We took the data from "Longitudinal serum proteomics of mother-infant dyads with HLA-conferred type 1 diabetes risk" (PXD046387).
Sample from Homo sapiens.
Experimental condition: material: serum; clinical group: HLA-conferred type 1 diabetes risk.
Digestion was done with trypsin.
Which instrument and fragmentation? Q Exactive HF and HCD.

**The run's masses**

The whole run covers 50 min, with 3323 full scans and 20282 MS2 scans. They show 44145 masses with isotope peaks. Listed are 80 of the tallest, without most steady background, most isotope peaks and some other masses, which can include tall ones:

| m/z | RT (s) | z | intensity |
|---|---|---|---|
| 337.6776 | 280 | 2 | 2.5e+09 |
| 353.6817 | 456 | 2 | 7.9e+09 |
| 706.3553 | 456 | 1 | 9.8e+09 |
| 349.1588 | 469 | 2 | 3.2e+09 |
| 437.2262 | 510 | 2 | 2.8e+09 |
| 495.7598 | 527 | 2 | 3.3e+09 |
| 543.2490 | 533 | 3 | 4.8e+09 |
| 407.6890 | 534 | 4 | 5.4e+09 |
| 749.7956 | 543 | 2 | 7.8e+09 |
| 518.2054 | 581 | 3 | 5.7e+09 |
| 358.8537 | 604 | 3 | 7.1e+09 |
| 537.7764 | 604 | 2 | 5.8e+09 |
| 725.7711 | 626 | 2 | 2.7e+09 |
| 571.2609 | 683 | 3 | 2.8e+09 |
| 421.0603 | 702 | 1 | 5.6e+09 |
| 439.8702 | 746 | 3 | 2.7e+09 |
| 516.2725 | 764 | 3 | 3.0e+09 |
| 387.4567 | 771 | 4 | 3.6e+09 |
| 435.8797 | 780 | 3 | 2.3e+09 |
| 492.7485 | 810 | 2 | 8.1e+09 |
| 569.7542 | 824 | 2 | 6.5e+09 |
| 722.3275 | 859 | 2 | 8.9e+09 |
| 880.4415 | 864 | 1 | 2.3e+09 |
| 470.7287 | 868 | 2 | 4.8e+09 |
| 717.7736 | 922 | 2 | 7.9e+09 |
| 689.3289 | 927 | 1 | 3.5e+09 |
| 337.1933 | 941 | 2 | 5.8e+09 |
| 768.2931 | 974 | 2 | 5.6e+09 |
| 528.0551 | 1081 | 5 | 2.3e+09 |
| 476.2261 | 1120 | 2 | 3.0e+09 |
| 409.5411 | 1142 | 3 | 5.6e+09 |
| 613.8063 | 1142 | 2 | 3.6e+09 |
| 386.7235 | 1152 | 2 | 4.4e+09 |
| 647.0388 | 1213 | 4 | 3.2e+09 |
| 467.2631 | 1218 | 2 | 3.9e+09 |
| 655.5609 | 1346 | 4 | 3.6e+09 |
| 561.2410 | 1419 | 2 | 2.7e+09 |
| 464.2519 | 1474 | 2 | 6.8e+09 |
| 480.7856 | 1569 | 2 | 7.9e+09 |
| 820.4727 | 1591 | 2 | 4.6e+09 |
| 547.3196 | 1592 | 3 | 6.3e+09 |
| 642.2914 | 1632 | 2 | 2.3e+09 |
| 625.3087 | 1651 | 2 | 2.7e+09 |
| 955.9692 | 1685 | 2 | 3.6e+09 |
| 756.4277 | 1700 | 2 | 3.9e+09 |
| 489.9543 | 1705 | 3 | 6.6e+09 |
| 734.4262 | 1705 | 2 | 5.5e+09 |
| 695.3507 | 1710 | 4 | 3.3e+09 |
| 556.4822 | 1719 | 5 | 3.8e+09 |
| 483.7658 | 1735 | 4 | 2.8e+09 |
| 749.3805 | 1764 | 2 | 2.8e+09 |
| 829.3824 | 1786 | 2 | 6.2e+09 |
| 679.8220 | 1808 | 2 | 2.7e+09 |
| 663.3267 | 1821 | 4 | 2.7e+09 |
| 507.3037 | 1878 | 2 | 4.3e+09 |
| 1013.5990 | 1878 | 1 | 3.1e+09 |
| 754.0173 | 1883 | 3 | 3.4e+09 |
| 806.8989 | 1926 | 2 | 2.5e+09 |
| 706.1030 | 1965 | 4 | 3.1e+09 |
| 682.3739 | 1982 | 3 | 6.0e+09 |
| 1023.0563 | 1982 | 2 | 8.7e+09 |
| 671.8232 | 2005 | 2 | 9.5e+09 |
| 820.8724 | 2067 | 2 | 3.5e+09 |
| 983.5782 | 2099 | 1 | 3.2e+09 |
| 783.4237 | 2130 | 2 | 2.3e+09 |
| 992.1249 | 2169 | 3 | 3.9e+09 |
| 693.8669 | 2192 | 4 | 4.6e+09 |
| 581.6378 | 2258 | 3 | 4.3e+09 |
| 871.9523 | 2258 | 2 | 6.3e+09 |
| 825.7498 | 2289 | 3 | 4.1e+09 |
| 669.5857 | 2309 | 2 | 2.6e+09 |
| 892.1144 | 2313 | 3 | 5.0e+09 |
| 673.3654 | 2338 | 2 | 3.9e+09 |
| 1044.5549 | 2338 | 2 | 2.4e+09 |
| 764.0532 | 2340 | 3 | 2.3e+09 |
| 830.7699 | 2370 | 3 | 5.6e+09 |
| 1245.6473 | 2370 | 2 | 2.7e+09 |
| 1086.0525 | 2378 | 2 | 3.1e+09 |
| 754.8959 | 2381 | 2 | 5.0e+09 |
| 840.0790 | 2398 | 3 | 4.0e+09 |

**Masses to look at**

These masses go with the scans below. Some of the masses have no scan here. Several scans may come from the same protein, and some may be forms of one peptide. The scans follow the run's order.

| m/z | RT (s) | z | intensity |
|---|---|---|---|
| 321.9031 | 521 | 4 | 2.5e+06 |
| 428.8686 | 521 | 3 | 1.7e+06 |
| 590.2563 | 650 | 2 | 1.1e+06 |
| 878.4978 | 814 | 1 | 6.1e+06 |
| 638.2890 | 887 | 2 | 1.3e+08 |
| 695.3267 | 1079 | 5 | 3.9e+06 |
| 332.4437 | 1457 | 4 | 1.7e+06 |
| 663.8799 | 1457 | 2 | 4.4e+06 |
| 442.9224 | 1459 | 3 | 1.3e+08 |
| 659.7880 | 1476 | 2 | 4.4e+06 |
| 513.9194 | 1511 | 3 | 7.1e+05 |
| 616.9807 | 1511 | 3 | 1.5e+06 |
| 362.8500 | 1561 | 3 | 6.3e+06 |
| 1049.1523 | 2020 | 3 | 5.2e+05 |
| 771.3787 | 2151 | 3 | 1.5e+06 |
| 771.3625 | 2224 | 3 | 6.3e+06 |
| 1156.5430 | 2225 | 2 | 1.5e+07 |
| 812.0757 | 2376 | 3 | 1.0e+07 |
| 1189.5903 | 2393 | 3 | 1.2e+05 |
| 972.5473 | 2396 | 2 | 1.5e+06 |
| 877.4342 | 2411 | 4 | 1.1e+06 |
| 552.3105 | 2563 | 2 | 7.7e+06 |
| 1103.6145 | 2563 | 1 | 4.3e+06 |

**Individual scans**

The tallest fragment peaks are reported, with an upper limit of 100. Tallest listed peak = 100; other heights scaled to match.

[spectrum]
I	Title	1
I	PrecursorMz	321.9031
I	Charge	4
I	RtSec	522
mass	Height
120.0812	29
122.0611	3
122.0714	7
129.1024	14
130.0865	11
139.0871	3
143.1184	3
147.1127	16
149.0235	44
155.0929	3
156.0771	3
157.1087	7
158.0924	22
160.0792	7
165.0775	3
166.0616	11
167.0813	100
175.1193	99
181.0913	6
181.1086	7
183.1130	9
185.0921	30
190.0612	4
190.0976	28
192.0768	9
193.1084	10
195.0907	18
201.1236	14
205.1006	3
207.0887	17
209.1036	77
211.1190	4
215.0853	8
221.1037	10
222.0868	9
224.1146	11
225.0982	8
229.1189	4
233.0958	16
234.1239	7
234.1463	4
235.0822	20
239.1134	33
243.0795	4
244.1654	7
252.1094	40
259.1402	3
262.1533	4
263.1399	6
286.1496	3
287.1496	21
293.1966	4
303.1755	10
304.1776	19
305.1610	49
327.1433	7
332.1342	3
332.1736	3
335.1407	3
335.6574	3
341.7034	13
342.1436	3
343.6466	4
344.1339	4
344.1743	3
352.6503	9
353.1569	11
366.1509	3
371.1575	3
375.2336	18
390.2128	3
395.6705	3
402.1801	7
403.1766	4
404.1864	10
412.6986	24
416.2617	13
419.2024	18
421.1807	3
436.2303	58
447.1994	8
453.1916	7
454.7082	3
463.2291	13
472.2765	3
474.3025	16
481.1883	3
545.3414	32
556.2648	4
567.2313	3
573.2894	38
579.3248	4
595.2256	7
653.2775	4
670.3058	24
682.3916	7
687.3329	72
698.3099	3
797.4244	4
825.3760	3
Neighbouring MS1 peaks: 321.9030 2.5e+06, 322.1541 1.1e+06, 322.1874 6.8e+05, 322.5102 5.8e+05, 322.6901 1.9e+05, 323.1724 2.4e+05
Fragment assignments: 175.1193: y1, 436.2303: y3, 573.2894: y4, 287.1496: y4++, 687.3329: y5, 344.1743: y5++, 412.6986: y6++, 463.2291: y7++, 229.1189: b2, 157.1087: y1-H2O, 158.0924: y1-NH3, 304.1776: y2-H2O, 305.1610: y2-NH3, 419.2024: y3-NH3, 556.2648: y4-NH3, 670.3058: y5-NH3, 335.6574: y5-NH3++, 404.1864: y6-NH3++, 454.7082: y7-NH3++, 201.1236: a2, 353.1569: int. THN, 366.1509: int. NHN, 120.0812: immonium F
Peptide: VEMTHNHNFR - near certain
From: Heparin cofactor 2 (SERPIND1, P05546)

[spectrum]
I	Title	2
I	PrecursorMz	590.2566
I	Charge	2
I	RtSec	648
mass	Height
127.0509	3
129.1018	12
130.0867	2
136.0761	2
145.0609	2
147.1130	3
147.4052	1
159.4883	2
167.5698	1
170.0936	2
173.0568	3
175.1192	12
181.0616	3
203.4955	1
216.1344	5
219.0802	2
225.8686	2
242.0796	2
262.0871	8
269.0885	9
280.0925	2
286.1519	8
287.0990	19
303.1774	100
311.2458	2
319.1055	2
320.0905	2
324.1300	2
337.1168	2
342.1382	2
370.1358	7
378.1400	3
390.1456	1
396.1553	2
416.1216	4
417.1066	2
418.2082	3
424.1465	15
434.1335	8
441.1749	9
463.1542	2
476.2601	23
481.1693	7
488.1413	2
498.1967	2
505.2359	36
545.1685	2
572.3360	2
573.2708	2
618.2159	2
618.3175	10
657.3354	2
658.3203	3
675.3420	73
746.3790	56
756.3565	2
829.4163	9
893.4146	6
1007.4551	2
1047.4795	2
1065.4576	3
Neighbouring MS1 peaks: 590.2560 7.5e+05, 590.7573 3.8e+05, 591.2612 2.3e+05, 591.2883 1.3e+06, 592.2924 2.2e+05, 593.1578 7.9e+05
Fragment assignments: 175.1192: y1, 303.1774: y2, 418.2082: y3, 505.2359: y4, 618.3175: y5, 675.3420: y6, 746.3790: y7, 893.4146: y8, 1007.4551: y9, 173.0568: b2, 287.0990: b3, 434.1335: b4, 286.1519: y2-NH3, 657.3354: y6-H2O, 658.3203: y6-NH3, 829.4163: y8-CH4SO, 269.0885: b3-H2O, 370.1358: b4-CH4SO, 416.1216: b4-H2O, 417.1066: b4-NH3, 441.1749: b5-CH4SO, 488.1413: b5-NH3, 498.1967: b6-CH4SO, 545.1685: b6-NH3, 145.0609: a2, 219.0802: int. M(ox)A, 262.0871: int. NM(ox), 319.1055: int. GNM(ox), 390.1456: int. GNM(ox)A
Peptide: N(deam)GNM(ox)AGISDQR - very likely
From: Heparin cofactor 2 (SERPIND1, P05546)

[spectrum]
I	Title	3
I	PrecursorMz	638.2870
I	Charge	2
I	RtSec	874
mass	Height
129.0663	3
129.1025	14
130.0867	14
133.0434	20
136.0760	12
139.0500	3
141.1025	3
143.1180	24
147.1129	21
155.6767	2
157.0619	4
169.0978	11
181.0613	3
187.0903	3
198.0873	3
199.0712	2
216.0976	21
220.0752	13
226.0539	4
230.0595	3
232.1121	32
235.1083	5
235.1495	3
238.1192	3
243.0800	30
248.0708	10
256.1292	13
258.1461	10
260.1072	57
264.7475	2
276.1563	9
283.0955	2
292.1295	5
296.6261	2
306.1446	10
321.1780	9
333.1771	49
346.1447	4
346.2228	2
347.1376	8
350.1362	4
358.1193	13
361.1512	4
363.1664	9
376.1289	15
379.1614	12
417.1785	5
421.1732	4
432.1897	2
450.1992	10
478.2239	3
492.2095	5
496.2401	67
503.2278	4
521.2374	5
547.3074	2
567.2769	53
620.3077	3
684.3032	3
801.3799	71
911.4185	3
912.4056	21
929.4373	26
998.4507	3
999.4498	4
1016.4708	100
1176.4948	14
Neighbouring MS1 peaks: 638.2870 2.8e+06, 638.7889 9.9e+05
Fragment assignments: 147.1129: y1, 276.1563: y2, 333.1771: y3, 496.2401: y4, 567.2769: y5, 801.3799: y7, 929.4373: y8, 1016.4708: y9, 1176.4948: y10, 260.1072: b2, 347.1376: b3, 129.1025: y1-H2O, 130.0867: y1-NH3, 258.1461: y2-H2O, 478.2239: y4-H2O, 620.3077: y6-H2O, 911.4185: y8-H2O, 912.4056: y8-NH3, 998.4507: y9-H2O, 999.4498: y9-NH3, 232.1121: a2, 198.0873: int. SQ-H2O, 216.0976: int. SQ, 220.0752: int. C(cam)S-CO, 230.0595: int. C(cam)S-H2O, 235.1083: int. YA, 248.0708: int. C(cam)S, 292.1295: int. QY, 306.1446: int. YAA, 350.1362: int. YGE, 358.1193: int. C(cam)SQ-H2O, 361.1512: int. SQY-H2O, 363.1664: int. QYA, 376.1289: int. C(cam)SQ, 379.1614: int. SQY, 421.1732: int. AYGE, 450.1992: int. SQYA, 133.0434: immonium C(cam), 136.0760: immonium Y
Peptide: VC(cam)SQYAAYGEK - near certain
From: Vitamin D-binding protein (GC, P02774)

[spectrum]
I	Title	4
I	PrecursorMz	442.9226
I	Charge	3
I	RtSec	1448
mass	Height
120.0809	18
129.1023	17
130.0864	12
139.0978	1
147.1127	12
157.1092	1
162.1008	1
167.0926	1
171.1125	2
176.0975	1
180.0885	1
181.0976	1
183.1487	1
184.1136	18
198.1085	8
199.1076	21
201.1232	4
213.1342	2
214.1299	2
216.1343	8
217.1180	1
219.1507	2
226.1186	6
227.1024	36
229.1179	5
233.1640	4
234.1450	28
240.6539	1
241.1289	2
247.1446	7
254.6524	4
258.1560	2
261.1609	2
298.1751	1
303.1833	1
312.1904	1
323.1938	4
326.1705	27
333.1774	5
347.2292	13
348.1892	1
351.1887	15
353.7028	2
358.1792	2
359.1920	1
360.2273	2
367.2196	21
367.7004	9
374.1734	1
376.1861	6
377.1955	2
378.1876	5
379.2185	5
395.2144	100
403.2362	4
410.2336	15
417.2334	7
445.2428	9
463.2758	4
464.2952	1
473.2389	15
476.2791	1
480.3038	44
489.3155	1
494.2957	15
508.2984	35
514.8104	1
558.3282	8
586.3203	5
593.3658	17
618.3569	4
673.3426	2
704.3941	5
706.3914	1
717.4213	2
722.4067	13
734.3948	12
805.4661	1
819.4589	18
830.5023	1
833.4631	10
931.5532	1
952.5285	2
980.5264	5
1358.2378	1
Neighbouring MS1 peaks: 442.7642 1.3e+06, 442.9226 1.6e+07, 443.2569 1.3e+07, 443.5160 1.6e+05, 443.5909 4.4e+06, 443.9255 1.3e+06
Fragment assignments: 147.1127: y1, 234.1450: y2, 347.2292: y3, 494.2957: y4, 593.3658: y5, 722.4067: y6, 819.4589: y7, 410.2336: y7++, 258.1560: b2, 395.2144: b3, 198.1085: b3++, 508.2984: b4, 254.6524: b4++, 303.1833: b5++, 734.3948: b6, 367.7004: b6++, 833.4631: b7, 417.2334: b7++, 980.5264: b8, 129.1023: y1-H2O, 130.0864: y1-NH3, 216.1343: y2-H2O, 217.1180: y2-NH3, 704.3941: y6-H2O, 241.1289: b2-NH3, 378.1876: b3-NH3, 359.1920: b6-NH3++, 367.2196: a3, 480.3038: a4, 805.4661: a7, 952.5285: a8, 199.1076: int. PE-CO, 201.1232: int. LS, 219.1507: int. VF-CO, 227.1024: int. PE, 229.1179: int. EV, 233.1640: int. FL-CO, 247.1446: int. VF, 261.1609: int. FL, 326.1705: int. PEV, 348.1892: int. FLS, 360.2273: int. VFL, 376.1861: int. EVF, 473.2389: int. PEVF, 586.3203: int. PEVFL, 120.0809: immonium F
Peptide: RTHLPEVFLSK - near certain
From: Vitamin D-binding protein (GC, P02774)

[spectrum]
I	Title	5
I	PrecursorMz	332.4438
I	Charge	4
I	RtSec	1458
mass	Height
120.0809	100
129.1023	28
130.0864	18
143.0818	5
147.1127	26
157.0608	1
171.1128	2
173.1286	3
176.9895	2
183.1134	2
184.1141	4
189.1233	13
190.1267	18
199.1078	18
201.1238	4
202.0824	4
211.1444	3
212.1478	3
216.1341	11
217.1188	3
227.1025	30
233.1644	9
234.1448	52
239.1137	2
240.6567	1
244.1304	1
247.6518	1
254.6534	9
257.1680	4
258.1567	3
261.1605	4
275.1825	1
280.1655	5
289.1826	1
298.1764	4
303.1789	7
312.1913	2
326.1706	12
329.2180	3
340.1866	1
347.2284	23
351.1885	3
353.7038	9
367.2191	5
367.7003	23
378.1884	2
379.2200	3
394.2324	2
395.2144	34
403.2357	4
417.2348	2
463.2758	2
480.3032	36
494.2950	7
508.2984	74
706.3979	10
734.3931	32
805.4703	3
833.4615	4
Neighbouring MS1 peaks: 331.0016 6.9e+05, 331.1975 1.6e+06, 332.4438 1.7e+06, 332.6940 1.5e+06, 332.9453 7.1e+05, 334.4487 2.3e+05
The same neutral mass as scan 4, at another charge and at about the same time. Recurring here: scan 4's b6, b6++, b7, b7++, y1, y2, y3 and y4.
Fragment assignments: 147.1127: y1, 234.1448: y2, 347.2284: y3, 494.2950: y4, 247.6518: y4++, 258.1567: b2, 395.2144: b3, 508.2984: b4, 254.6534: b4++, 303.1789: b5++, 734.3931: b6, 367.7003: b6++, 833.4615: b7, 417.2348: b7++, 129.1023: y1-H2O, 130.0864: y1-NH3, 216.1341: y2-H2O, 217.1188: y2-NH3, 329.2180: y3-H2O, 378.1884: b3-NH3, 367.2191: a3, 480.3032: a4, 706.3979: a6, 805.4703: a7, 173.1286: int. LS-CO, 183.1134: int. LS-H2O, 199.1078: int. PE-CO, 201.1238: int. LS, 211.1444: int. LP, 227.1025: int. PE, 233.1644: int. FL-CO, 239.1137: int. TH, 261.1605: int. FL, 326.1706: int. PEV, 340.1866: int. LPE, 120.0809: immonium F
Peptide: RTHLPEVFLSK - near certain
From: Vitamin D-binding protein (GC, P02774)

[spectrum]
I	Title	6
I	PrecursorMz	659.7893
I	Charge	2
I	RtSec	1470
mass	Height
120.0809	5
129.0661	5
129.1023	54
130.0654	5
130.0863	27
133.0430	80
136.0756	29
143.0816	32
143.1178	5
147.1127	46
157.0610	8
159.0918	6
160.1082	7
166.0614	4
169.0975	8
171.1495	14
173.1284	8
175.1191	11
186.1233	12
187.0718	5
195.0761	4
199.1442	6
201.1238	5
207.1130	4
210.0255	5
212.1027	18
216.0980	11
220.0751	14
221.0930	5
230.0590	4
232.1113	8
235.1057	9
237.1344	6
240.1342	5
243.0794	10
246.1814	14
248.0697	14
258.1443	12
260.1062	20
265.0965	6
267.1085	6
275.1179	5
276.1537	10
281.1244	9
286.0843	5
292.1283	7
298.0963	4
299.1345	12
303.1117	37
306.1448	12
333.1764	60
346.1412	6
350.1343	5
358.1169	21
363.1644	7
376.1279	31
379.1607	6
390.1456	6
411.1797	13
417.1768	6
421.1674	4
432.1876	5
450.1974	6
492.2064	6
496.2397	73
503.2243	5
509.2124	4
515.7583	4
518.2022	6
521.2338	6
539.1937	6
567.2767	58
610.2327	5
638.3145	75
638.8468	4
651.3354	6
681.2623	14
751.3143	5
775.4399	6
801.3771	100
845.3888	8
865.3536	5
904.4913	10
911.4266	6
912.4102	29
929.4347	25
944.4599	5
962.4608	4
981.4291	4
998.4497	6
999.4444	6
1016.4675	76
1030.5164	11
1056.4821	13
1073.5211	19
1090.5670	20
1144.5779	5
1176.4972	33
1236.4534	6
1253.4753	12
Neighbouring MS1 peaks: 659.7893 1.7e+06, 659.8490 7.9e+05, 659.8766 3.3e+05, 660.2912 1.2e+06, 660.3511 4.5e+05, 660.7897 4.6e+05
Relative to scan 3, this peptide measures about 43.00 Da heavier. Recurring here: that scan's y2, y3, y4, y5, y7, y8, y9 and y10. Moved by the same mass: scan 3's b2 to 303.1117, b3 to 390.1456.
Fragment assignments: 147.1127: y1, 276.1537: y2, 333.1764: y3, 496.2397: y4, 567.2767: y5, 638.3145: y6, 801.3771: y7, 929.4347: y8, 1016.4675: y9, 1176.4972: y10, 143.0816: b1, 303.1117: b2, 390.1456: b3, 518.2022: b4, 681.2623: b5, 129.1023: y1-H2O, 130.0863: y1-NH3, 258.1443: y2-H2O, 911.4266: y8-H2O, 912.4102: y8-NH3, 998.4497: y9-H2O, 999.4444: y9-NH3, 275.1179: a2, 187.0718: int. GE, 207.1130: int. YA-CO, 216.0980: int. SQ, 220.0751: int. C(cam)S-CO, 221.0930: int. YG, 230.0590: int. C(cam)S-H2O, 235.1057: int. YA, 248.0697: int. C(cam)S, 292.1283: int. QY, 306.1448: int. YAA, 350.1343: int. YGE, 358.1169: int. C(cam)SQ-H2O, 363.1644: int. QYA, 376.1279: int. C(cam)SQ, 379.1607: int. SQY, 450.1974: int. SQYA, 539.1937: int. C(cam)SQY, 133.0430: immonium C(cam), 136.0756: immonium Y
Peptide: (carb)-VC(cam)SQYAAYGEK - very likely
From: Vitamin D-binding protein (GC, P02774)

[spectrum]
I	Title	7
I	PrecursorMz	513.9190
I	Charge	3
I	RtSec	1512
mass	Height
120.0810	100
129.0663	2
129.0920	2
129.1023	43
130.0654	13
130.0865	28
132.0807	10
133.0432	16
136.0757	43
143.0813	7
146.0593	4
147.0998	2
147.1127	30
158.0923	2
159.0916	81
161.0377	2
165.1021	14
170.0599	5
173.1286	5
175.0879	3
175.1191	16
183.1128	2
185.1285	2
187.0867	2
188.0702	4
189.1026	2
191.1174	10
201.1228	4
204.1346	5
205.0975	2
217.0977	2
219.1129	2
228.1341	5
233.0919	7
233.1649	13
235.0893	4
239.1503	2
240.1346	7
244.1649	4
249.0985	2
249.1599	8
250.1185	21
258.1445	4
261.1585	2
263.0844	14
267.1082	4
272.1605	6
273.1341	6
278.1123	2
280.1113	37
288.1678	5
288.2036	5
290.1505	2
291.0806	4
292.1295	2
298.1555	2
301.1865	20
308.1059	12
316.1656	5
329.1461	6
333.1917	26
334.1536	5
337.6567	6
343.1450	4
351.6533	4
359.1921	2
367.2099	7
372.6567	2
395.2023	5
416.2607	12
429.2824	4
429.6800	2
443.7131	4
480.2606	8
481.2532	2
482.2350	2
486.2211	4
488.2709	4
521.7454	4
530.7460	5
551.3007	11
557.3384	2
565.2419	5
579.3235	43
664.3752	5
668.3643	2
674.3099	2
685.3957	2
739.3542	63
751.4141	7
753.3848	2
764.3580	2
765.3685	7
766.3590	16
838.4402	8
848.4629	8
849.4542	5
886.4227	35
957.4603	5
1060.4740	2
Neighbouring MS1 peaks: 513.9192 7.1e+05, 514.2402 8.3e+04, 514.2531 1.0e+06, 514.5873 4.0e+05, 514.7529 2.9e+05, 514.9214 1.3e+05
Fragment assignments: 147.1127: y1, 333.1917: y2, 480.2606: y3, 551.3007: y4, 664.3752: y5, 751.4141: y6, 838.4402: y7, 308.1059: b2, 565.2419: b4, 351.6533: b5++, 1060.4740: b9, 530.7460: b9++, 129.1023: y1-H2O, 130.0865: y1-NH3, 316.1656: y2-NH3, 367.2099: y6-H2O++, 343.1450: b5-NH3++, 429.6800: b7-H2O++, 486.2211: b8-H2O++, 521.7454: b9-H2O++, 133.0432: a1, 280.1113: a2, 173.1286: int. SL-CO, 183.1128: int. SL-H2O, 185.1285: int. LA, 191.1174: int. AF-CO, 201.1228: int. SL, 219.1129: int. AF, 240.1346: int. KE-H2O, 249.0985: int. EH-H2O, 258.1445: int. KE, 267.1082: int. EH, 272.1605: int. SLA, 334.1536: int. FW, 359.1921: int. SSLA, 395.2023: int. KEH, 482.2350: int. KEHS, 120.0810: immonium F, 159.0916: immonium W
Peptide: C(cam)FKEHSSLAFWK - near certain
From: Beta-2-glycoprotein 1 (APOH, P02749)

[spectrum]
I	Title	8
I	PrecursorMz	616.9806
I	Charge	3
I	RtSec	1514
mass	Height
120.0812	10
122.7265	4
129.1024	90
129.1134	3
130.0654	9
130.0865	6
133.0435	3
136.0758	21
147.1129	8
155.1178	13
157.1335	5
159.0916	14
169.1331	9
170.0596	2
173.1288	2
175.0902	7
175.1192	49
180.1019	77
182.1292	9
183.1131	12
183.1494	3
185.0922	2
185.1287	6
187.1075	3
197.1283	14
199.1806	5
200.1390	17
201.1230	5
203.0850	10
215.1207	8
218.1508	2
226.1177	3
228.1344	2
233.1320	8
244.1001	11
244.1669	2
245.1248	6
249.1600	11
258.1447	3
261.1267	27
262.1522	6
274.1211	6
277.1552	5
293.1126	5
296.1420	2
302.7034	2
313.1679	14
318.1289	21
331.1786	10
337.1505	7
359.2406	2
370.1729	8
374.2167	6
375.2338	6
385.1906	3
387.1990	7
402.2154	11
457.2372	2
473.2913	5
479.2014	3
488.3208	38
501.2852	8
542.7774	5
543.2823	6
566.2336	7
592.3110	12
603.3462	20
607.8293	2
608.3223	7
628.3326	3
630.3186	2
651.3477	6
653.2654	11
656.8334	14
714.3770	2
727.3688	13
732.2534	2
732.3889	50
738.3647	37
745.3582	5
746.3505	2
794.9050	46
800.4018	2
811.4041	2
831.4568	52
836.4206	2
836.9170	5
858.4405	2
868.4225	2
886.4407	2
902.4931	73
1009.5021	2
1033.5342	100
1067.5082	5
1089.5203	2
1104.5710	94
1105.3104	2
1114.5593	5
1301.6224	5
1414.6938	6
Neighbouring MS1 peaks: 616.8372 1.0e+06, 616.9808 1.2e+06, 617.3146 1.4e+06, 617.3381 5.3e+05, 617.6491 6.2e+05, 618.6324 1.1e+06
Fragment assignments: 175.1192: y1, 387.1990: y3, 543.2823: y5, 630.3186: y6, 727.3688: y7, 542.7774: y10++, 592.3110: y11++, 656.8334: y12++, 738.3647: y13++, 794.9050: y14++, 868.4225: y15++, 261.1267: b2, 370.1729: y3-NH3, 836.4206: y15-CH4SO++, 197.1283: b2-CH4SO, 233.1320: a2, 129.1134: immonium R, 136.0758: immonium Y, 836.9170: y15-CH4SO++ 13C
Peptide: LM(ox)IYEVSNRPSGVPDR - near certain
From: Immunoglobulin lambda variable 2-18 (IGLV2-18, A0A075B6J9)

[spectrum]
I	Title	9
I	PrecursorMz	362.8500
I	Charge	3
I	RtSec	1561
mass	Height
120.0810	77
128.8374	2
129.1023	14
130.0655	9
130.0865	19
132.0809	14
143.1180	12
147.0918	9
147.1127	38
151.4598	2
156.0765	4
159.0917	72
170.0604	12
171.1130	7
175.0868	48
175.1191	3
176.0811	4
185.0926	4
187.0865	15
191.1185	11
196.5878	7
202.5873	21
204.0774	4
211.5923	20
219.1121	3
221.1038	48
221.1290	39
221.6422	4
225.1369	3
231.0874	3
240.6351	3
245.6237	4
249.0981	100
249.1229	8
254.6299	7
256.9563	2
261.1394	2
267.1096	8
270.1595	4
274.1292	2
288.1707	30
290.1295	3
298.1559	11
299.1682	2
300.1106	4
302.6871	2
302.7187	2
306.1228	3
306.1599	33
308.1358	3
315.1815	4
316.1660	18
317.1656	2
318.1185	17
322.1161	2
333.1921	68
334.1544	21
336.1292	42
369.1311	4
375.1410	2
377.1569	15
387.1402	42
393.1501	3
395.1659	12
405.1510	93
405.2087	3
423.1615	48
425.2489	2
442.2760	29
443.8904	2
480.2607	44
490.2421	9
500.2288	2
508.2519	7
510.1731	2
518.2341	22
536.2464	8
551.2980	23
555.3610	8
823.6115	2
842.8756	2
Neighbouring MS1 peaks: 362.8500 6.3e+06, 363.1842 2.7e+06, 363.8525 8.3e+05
Compared with scan 7, the neutral mass is about 453.21 Da lighter. Recurring here: scan 7's y1, y2, y3 and y4.
Fragment assignments: 147.1127: y1, 333.1921: y2, 480.2607: y3, 240.6351: y3++, 551.2980: y4, 249.0981: b2, 336.1292: b3, 423.1615: b4, 536.2464: b5, 129.1023: y1-H2O, 130.0865: y1-NH3, 315.1815: y2-H2O, 316.1660: y2-NH3, 231.0874: b2-H2O, 318.1185: b3-H2O, 405.1510: b4-H2O, 518.2341: b5-H2O, 221.1038: a2, 308.1358: a3, 395.1659: a4, 508.2519: a5, 191.1185: int. AF-CO, 219.1121: int. AF, 306.1599: int. FW-CO, 334.1544: int. FW, 120.0810: immonium F, 159.0917: immonium W
Peptide: (pyro)-EHSSLAFWK - likely
From: Beta-2-glycoprotein 1 (APOH, P02749), if the peptide is right

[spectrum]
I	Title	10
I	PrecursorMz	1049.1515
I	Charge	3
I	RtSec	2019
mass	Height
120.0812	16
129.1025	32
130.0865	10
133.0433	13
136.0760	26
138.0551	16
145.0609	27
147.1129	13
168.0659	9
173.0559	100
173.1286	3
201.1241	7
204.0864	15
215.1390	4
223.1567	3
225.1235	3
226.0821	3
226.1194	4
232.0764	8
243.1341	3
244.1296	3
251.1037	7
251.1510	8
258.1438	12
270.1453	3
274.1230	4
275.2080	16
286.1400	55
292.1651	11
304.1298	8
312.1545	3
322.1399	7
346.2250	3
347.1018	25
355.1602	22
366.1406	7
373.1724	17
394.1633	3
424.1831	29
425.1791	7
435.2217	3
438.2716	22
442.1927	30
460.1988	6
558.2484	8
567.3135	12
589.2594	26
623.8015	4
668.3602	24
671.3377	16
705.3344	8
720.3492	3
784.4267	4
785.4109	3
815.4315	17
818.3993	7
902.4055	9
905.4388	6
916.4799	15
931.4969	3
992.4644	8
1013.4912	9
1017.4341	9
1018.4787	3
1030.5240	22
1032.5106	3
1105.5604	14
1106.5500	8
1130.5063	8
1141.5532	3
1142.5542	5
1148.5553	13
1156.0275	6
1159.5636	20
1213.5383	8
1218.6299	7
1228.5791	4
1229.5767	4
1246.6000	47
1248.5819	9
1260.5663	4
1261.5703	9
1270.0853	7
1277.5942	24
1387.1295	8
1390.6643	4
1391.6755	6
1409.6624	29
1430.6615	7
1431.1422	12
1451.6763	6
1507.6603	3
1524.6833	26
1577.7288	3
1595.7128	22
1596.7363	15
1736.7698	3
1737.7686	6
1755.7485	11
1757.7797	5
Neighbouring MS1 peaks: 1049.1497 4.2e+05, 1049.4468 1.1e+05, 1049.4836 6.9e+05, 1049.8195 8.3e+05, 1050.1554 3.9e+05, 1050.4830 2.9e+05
Fragment assignments: 147.1129: y1, 275.2080: y2, 438.2716: y3, 567.3135: y4, 668.3602: y5, 815.4315: y6, 916.4799: y7, 1030.5240: y8, 1159.5636: y9, 1246.6000: y10, 623.8015: y10++, 1409.6624: y11, 705.3344: y11++, 1524.6833: y12, 1595.7128: y13, 1755.7485: y14, 1156.0275: y19++, 1213.5383: y20++, 1270.0853: y21++, 1387.1295: y23++, 1430.6615: y24++, 173.0559: b1, 286.1400: b2, 373.1724: b3, 460.1988: b4, 720.3492: b6, 1148.5553: b10, 1277.5942: b11, 1390.6643: b12, 1736.7698: b15, 129.1025: y1-H2O, 130.0865: y1-NH3, 1013.4912: y8-NH3, 1141.5532: y9-H2O, 1142.5542: y9-NH3, 1228.5791: y10-H2O, 1229.5767: y10-NH3, 1507.6603: y12-NH3, 1577.7288: y13-H2O, 1737.7686: y14-H2O, 1261.5703: y21-NH3++, 355.1602: b3-H2O, 442.1927: b4-H2O, 589.2594: b5-H2O, 1260.5663: b11-NH3, 145.0609: a1, 258.1438: a2, 173.1286: int. LS-CO, 201.1241: int. LS, 215.1390: int. EL-CO, 225.1235: int. EL-H2O, 232.0764: int. C(cam)A, 243.1341: int. EL, 244.1296: int. DK, 251.1037: int. YS, 274.1230: int. LC(cam), 292.1651: int. YK, 304.1298: int. SSF-H2O, 322.1399: int. SSF, 347.1018: int. C(cam)AD, 394.1633: int. TEY, 435.2217: int. LSSF, 120.0812: immonium F, 133.0433: immonium C(cam), 136.0760: immonium Y, 1391.6755: b12 13C
Peptide: (carb)-ELSSFIDKGQELC(cam)ADYSENTFTEYKK - very likely
From: Vitamin D-binding protein (GC, P02774)

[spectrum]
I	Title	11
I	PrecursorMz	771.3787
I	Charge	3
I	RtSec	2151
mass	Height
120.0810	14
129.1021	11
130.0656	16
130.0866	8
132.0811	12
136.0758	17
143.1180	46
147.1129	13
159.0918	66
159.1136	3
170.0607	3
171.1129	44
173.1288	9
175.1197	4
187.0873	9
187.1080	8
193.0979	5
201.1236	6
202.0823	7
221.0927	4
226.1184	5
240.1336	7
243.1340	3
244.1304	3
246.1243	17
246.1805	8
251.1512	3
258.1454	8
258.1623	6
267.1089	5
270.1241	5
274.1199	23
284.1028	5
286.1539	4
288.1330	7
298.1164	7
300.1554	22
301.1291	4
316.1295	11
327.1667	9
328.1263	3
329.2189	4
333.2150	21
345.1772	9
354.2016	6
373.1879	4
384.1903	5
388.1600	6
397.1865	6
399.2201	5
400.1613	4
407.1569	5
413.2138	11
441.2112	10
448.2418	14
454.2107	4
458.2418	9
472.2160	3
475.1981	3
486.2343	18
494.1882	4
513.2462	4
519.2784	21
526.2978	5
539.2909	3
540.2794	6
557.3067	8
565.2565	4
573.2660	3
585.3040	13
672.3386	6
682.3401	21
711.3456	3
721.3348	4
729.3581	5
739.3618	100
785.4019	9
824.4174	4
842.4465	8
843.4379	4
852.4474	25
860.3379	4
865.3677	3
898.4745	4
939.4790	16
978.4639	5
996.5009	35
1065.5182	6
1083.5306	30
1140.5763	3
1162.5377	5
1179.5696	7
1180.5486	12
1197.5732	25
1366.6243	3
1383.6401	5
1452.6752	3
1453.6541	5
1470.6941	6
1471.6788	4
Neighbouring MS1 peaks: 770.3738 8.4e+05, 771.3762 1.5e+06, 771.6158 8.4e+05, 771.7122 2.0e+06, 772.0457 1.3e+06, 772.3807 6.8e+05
Fragment assignments: 147.1129: y1, 246.1805: y2, 333.2150: y3, 448.2418: y4, 519.2784: y5, 682.3401: y6, 739.3618: y7, 852.4474: y8, 939.4790: y9, 996.5009: y10, 1083.5306: y11, 1197.5732: y12, 1470.6941: y14, 171.1129: b2, 300.1554: b3, 486.2343: b4, 585.3040: b5, 672.3386: b6, 729.3581: b7, 842.4465: b8, 129.1021: y1-H2O, 130.0866: y1-NH3, 1065.5182: y11-H2O, 1179.5696: y12-H2O, 1180.5486: y12-NH3, 1366.6243: y13-NH3, 1452.6752: y14-H2O, 1453.6541: y14-NH3, 711.3456: b7-H2O, 143.1180: a2, 458.2418: a4, 557.3067: a5, 159.1136: int. VS-CO, 173.1288: int. IS-CO, 187.1080: int. VS, 193.0979: int. GY-CO, 201.1236: int. IS, 202.0823: int. NS, 221.0927: int. GY, 226.1184: int. VSG-H2O, 240.1336: int. SGI-H2O, 243.1340: int. LE, 244.1304: int. VSG, 246.1243: int. SW-CO, 258.1454: int. SGI, 258.1623: int. WV-CO, 274.1199: int. SW, 286.1539: int. WV, 288.1330: int. EW-CO, 298.1164: int. EW-H2O, 301.1291: int. WN, 316.1295: int. EW, 345.1772: int. SGIS, 373.1879: int. WVS, 388.1600: int. SWN, 407.1569: int. GYAD, 136.0758: immonium Y, 159.0918: immonium W
Peptide: GLEWVSGISWNSGSIGYADSVK - near certain
From: Immunoglobulin heavy variable 3-9 (IGHV3-9, P01782)

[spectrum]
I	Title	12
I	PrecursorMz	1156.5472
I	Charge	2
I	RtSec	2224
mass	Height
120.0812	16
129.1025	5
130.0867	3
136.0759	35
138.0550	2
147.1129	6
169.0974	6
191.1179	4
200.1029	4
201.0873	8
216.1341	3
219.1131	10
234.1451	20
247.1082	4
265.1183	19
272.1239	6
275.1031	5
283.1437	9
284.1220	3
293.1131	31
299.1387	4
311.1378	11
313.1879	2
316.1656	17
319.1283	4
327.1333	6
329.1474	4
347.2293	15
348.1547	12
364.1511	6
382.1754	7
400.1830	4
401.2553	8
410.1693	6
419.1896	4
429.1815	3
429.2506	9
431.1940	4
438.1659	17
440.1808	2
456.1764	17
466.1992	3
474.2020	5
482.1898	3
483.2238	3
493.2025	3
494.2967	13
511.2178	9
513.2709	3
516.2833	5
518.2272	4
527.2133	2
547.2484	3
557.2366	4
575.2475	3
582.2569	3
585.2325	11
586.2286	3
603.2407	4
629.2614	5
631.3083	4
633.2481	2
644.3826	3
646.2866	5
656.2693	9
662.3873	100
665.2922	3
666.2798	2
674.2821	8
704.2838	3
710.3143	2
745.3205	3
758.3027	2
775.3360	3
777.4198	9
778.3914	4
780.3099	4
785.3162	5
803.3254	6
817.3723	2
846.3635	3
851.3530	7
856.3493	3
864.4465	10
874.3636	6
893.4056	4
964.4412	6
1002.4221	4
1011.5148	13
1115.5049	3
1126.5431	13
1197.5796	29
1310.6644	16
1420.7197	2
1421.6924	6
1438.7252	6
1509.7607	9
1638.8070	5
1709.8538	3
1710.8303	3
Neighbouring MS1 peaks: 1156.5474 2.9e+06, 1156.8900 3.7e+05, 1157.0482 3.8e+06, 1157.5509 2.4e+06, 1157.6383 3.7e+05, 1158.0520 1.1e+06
Fragment assignments: 147.1129: y1, 234.1451: y2, 347.2293: y3, 494.2967: y4, 662.3873: y6, 777.4198: y7, 864.4465: y8, 1011.5148: y9, 1126.5431: y10, 1197.5796: y11, 1310.6644: y12, 1438.7252: y13, 1509.7607: y14, 1638.8070: y15, 1709.8538: y16, 293.1131: b2, 456.1764: b3, 603.2407: b4, 674.2821: b5, 803.3254: b6, 874.3636: b7, 1002.4221: b8, 1115.5049: b9, 129.1025: y1-H2O, 130.0867: y1-NH3, 216.1341: y2-H2O, 644.3826: y6-H2O, 1420.7197: y13-H2O, 1421.6924: y13-NH3, 275.1031: b2-H2O, 438.1659: b3-H2O, 585.2325: b4-H2O, 656.2693: b5-H2O, 785.3162: b6-H2O, 856.3493: b7-H2O, 265.1183: a2, 575.2475: a4, 646.2866: a5, 775.3360: a6, 846.3635: a7, 169.0974: int. PA, 191.1179: int. FA-CO, 200.1029: int. AQ, 201.0873: int. AE, 219.1131: int. FA, 272.1239: int. AEA, 283.1437: int. YF-CO, 284.1220: int. DPA, 299.1387: int. YY-CO, 311.1378: int. YF, 313.1879: int. AQI, 316.1656: int. PAF, 327.1333: int. YY, 329.1474: int. EAQ, 348.1547: int. FAE, 382.1754: int. YFA, 400.1830: int. AEAQ, 419.1896: int. FAEA, 429.2506: int. PAFI, 431.1940: int. DPAF, 474.2020: int. YYF, 511.2178: int. YFAE, 516.2833: int. PAFIS, 120.0812: immonium F, 136.0759: immonium Y
Peptide: EYYFAEAQIADFSDPAFISK - near certain
From: Heparin cofactor 2 (SERPIND1, P05546)

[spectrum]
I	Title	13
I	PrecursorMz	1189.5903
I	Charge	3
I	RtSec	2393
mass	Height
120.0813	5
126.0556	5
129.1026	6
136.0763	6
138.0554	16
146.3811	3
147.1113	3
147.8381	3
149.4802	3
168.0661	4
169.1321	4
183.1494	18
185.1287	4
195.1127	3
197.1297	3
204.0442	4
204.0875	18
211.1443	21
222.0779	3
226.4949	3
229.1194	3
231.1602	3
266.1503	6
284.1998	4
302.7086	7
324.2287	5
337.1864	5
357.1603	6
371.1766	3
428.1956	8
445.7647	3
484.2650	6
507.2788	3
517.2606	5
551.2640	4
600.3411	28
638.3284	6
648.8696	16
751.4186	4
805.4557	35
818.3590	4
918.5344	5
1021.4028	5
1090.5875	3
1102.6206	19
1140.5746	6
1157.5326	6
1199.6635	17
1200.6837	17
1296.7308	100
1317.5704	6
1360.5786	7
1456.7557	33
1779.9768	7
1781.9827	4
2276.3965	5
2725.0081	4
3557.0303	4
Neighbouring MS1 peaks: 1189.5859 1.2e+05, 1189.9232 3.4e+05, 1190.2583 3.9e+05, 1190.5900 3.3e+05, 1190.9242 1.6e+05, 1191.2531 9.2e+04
Fragment assignments: 805.4557: y7, 918.5344: y8, 1102.6206: y10, 1199.6635: y11, 600.3411: y11++, 1296.7308: y12, 648.8696: y12++, 1456.7557: y13, 1779.9768: y16, 204.0442: b1, 1021.4028: b8, 1360.5786: b11, 169.1321: int. PV-CO, 183.1494: int. LP-CO, 195.1127: int. PP, 197.1297: int. PV, 211.1443: int. LP, 324.2287: int. PII, 357.1603: int. PVC(cam), 371.1766: int. IC(cam)P, 428.1956: int. PVC(cam)A, 638.3284: int. PVC(cam)API, 120.0813: immonium F
Peptide: (carb)-C(cam)TEEGKWSPELPVC(cam)APIIC(cam)PPPSIPTFATLR - toss-up
From: Beta-2-glycoprotein 1 (APOH, P02749), if the peptide is right

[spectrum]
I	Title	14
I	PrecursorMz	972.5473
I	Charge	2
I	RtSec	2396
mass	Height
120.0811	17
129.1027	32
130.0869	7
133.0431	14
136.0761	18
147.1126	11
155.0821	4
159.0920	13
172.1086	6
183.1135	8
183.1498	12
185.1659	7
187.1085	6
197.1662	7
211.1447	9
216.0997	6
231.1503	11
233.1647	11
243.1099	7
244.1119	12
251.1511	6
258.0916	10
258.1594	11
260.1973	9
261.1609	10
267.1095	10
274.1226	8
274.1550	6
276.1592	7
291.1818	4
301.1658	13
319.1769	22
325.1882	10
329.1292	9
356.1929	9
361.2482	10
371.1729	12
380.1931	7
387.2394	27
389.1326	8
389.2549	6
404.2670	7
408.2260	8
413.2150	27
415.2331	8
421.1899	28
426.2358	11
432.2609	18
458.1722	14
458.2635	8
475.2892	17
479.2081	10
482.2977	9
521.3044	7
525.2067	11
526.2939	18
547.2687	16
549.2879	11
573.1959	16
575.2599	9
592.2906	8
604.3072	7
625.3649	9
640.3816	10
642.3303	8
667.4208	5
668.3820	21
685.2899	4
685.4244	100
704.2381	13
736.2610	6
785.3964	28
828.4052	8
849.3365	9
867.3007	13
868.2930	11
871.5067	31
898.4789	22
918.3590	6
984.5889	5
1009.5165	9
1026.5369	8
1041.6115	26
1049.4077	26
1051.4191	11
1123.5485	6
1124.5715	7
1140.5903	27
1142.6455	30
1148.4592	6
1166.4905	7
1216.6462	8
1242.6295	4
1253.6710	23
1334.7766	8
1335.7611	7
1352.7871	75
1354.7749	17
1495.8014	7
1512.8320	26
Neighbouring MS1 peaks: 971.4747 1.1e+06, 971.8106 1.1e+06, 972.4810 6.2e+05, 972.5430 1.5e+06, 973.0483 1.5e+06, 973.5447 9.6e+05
Fragment assignments: 147.1126: y1, 260.1973: y2, 361.2482: y3, 475.2892: y4, 685.4244: y6, 871.5067: y7, 984.5889: y8, 1041.6115: y9, 521.3044: y9++, 1142.6455: y10, 1352.7871: y12, 1512.8320: y13, 172.1086: b1, 319.1769: b2, 432.2609: b3, 592.2906: b4, 129.1027: y1-H2O, 130.0869: y1-NH3, 458.2635: y4-NH3, 667.4208: y6-H2O, 1334.7766: y12-H2O, 1335.7611: y12-NH3, 668.3820: y12-NH3++, 1495.8014: y13-NH3, 301.1658: b2-H2O, 415.2331: b3-NH3, 575.2599: b4-NH3, 785.3964: b6-NH3, 1242.6295: b10-NH3, 291.1818: a2, 404.2670: a3, 183.1498: int. PL-CO, 211.1447: int. PL, 216.0997: int. NT, 233.1647: int. FI-CO, 258.0916: int. C(cam)P, 261.1609: int. FI, 274.1226: int. IC(cam), 325.1882: int. PIN, 371.1729: int. IC(cam)P, 421.1899: int. FIC(cam), 426.2358: int. PINT, 482.2977: int. PLTGL, 120.0811: immonium F, 133.0431: immonium C(cam), 159.0920: immonium W
Peptide: (carb)-KFIC(cam)PLTGLWPINTLK - likely / K(carb)FIC(cam)PLTGLWPINTLK - long shot
The site of the modification is ambiguous.
From: Beta-2-glycoprotein 1 (APOH, P02749)

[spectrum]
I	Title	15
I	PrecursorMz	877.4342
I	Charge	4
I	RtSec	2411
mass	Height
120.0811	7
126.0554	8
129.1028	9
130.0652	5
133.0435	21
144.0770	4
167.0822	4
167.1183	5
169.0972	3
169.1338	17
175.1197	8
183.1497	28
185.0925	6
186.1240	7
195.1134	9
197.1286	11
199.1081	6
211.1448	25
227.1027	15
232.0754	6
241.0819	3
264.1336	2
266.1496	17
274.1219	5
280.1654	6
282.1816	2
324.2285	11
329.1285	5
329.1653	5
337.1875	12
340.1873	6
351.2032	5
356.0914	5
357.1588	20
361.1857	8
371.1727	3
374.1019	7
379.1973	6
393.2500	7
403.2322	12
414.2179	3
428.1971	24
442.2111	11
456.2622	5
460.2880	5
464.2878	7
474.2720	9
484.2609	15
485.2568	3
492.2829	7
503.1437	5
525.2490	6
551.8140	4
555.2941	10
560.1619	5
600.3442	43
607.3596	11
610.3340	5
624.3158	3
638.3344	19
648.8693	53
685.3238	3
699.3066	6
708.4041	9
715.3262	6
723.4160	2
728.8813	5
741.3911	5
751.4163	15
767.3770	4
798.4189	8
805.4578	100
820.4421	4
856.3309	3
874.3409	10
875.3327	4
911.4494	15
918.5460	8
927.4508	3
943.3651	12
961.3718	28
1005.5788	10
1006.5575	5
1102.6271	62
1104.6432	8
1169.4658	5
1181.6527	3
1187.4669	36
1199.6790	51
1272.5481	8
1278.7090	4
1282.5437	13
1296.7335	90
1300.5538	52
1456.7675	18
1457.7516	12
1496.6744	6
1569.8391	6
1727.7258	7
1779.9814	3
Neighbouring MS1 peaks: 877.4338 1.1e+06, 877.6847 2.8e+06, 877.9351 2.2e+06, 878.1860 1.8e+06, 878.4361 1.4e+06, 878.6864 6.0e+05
Fragment assignments: 175.1197: y1, 460.2880: y4, 607.3596: y5, 708.4041: y6, 805.4578: y7, 403.2322: y7++, 918.5460: y8, 1005.5788: y9, 1102.6271: y10, 551.8140: y10++, 1199.6790: y11, 600.3442: y11++, 1296.7335: y12, 648.8693: y12++, 1456.7675: y13, 728.8813: y13++, 1569.8391: y14, 1779.9814: y16, 374.1019: b3, 503.1437: b4, 560.1619: b5, 874.3409: b7, 961.3718: b8, 1187.4669: b10, 1300.5538: b11, 699.3066: b12++, 1496.6744: b13, 186.1240: y3-H2O++, 356.0914: b3-H2O, 856.3309: b7-H2O, 943.3651: b8-H2O, 1169.4658: b10-H2O, 1282.5437: b11-H2O, 167.0822: int. SP-H2O, 167.1183: int. PP-CO, 169.0972: int. AP, 169.1338: int. PV-CO, 183.1497: int. LP-CO, 185.0925: int. SP, 195.1134: int. PP, 197.1286: int. PV, 199.1081: int. PT, 211.1448: int. LP, 227.1027: int. PE, 232.0754: int. C(cam)A, 274.1219: int. IC(cam), 282.1816: int. API, 324.2285: int. PII, 329.1285: int. C(cam)AP, 340.1873: int. PEL, 357.1588: int. PVC(cam), 371.1727: int. WSP, 379.1973: int. PPPS, 428.1971: int. PVC(cam)A, 442.2111: int. C(cam)API, 484.2609: int. PIIC(cam), 492.2829: int. PPPSI, 525.2490: int. PVC(cam)AP, 638.3344: int. PVC(cam)API, 120.0811: immonium F, 133.0435: immonium C(cam)
Peptide: C(pyrocam)TEEGKWSPELPVC(cam)APIIC(cam)PPPSIPTFATLR - likely
From: Beta-2-glycoprotein 1 (APOH, P02749), if the peptide is right

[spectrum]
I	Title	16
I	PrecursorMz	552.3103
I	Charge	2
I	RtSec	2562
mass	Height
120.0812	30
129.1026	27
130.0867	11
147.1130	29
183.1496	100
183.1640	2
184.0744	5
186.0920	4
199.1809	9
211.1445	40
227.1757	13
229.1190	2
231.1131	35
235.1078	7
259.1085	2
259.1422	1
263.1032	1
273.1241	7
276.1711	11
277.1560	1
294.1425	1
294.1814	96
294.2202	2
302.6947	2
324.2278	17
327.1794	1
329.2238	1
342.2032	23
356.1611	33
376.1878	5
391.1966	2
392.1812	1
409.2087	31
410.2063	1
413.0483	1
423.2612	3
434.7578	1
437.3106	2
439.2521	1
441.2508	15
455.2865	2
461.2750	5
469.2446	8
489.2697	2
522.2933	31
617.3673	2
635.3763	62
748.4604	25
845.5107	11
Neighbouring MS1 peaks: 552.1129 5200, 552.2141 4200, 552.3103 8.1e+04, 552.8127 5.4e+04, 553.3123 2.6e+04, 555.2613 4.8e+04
Fragment assignments: 147.1130: y1, 294.1814: y2, 409.2087: y3, 522.2933: y4, 635.3763: y5, 748.4604: y6, 845.5107: y7, 423.2612: y7++, 259.1085: b2, 356.1611: b3, 469.2446: b4, 129.1026: y1-H2O, 130.0867: y1-NH3, 276.1711: y2-H2O, 277.1560: y2-NH3, 391.1966: y3-H2O, 392.1812: y3-NH3, 617.3673: y5-H2O, 231.1131: a2, 441.2508: a4, 183.1496: int. PI-CO, 199.1809: int. IL-CO, 211.1445: int. PI, 227.1757: int. IL, 229.1190: int. LD, 235.1078: int. DF-CO, 263.1032: int. DF, 324.2278: int. PIL, 342.2032: int. LLD, 376.1878: int. LDF, 437.3106: int. PILL, 455.2865: int. ILLD, 489.2697: int. LLDF, 120.0812: immonium F
Peptide: (pyro)-QFPILLDFK - near certain
From: Heparin cofactor 2 (SERPIND1, P05546)

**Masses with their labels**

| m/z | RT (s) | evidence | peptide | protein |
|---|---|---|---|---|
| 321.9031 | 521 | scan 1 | VEMTHNHNFR | SERPIND1 |
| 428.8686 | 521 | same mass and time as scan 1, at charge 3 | VEMTHNHNFR | SERPIND1 |
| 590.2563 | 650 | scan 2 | N(deam)GNM(ox)AGISDQR | SERPIND1 |
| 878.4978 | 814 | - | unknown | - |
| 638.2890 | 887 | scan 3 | VC(cam)SQYAAYGEK | GC |
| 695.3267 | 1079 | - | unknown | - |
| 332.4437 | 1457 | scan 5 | RTHLPEVFLSK | GC |
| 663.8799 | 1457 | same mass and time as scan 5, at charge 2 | RTHLPEVFLSK | GC |
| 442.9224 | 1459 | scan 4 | RTHLPEVFLSK | GC |
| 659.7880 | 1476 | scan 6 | (carb)-VC(cam)SQYAAYGEK | GC |
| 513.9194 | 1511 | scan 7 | C(cam)FKEHSSLAFWK | APOH |
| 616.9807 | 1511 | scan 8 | LM(ox)IYEVSNRPSGVPDR | IGLV2-18 |
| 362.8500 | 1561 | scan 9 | (pyro)-EHSSLAFWK (uncertain) | APOH, if the peptide is right |
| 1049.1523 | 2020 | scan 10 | (carb)-ELSSFIDKGQELC(cam)ADYSENTFTEYKK | GC |
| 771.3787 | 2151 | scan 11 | GLEWVSGISWNSGSIGYADSVK | IGHV3-9 |
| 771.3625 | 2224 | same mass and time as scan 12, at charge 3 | EYYFAEAQIADFSDPAFISK | SERPIND1 |
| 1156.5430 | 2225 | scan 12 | EYYFAEAQIADFSDPAFISK | SERPIND1 |
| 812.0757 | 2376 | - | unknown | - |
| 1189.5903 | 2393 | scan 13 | (carb)-C(cam)TEEGKWSPELPVC(cam)APIIC(cam)PPPSIPTFATLR (only a guess) | APOH, if the peptide is right |
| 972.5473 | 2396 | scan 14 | (carb)-KFIC(cam)PLTGLWPINTLK (site uncertain) | APOH |
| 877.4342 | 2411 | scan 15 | C(pyrocam)TEEGKWSPELPVC(cam)APIIC(cam)PPPSIPTFATLR (uncertain) | APOH, if the peptide is right |
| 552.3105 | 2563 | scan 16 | (pyro)-QFPILLDFK | SERPIND1 |
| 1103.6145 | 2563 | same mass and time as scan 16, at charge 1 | (pyro)-QFPILLDFK | SERPIND1 |

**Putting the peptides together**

- Scans 1, 2, 12 and 16: 4 peptides of Heparin cofactor 2 (SERPIND1, P05546). These scans cover residues 229-237, 242-261, 305-314 and 421-431 of its 499 residues.
- Scans 3, 4, 5, 6 and 10: 3 peptides of Vitamin D-binding protein (GC, P02774). These scans cover residues 219-229, 353-363 and 395-420 of its 474 residues.
- Scans 7 and 14: 2 peptides of Beta-2-glycoprotein 1 (APOH, P02749). These scans cover residues 63-78 and 325-336 of its 345 residues. Scans 9, 13 and 15 may belong here too.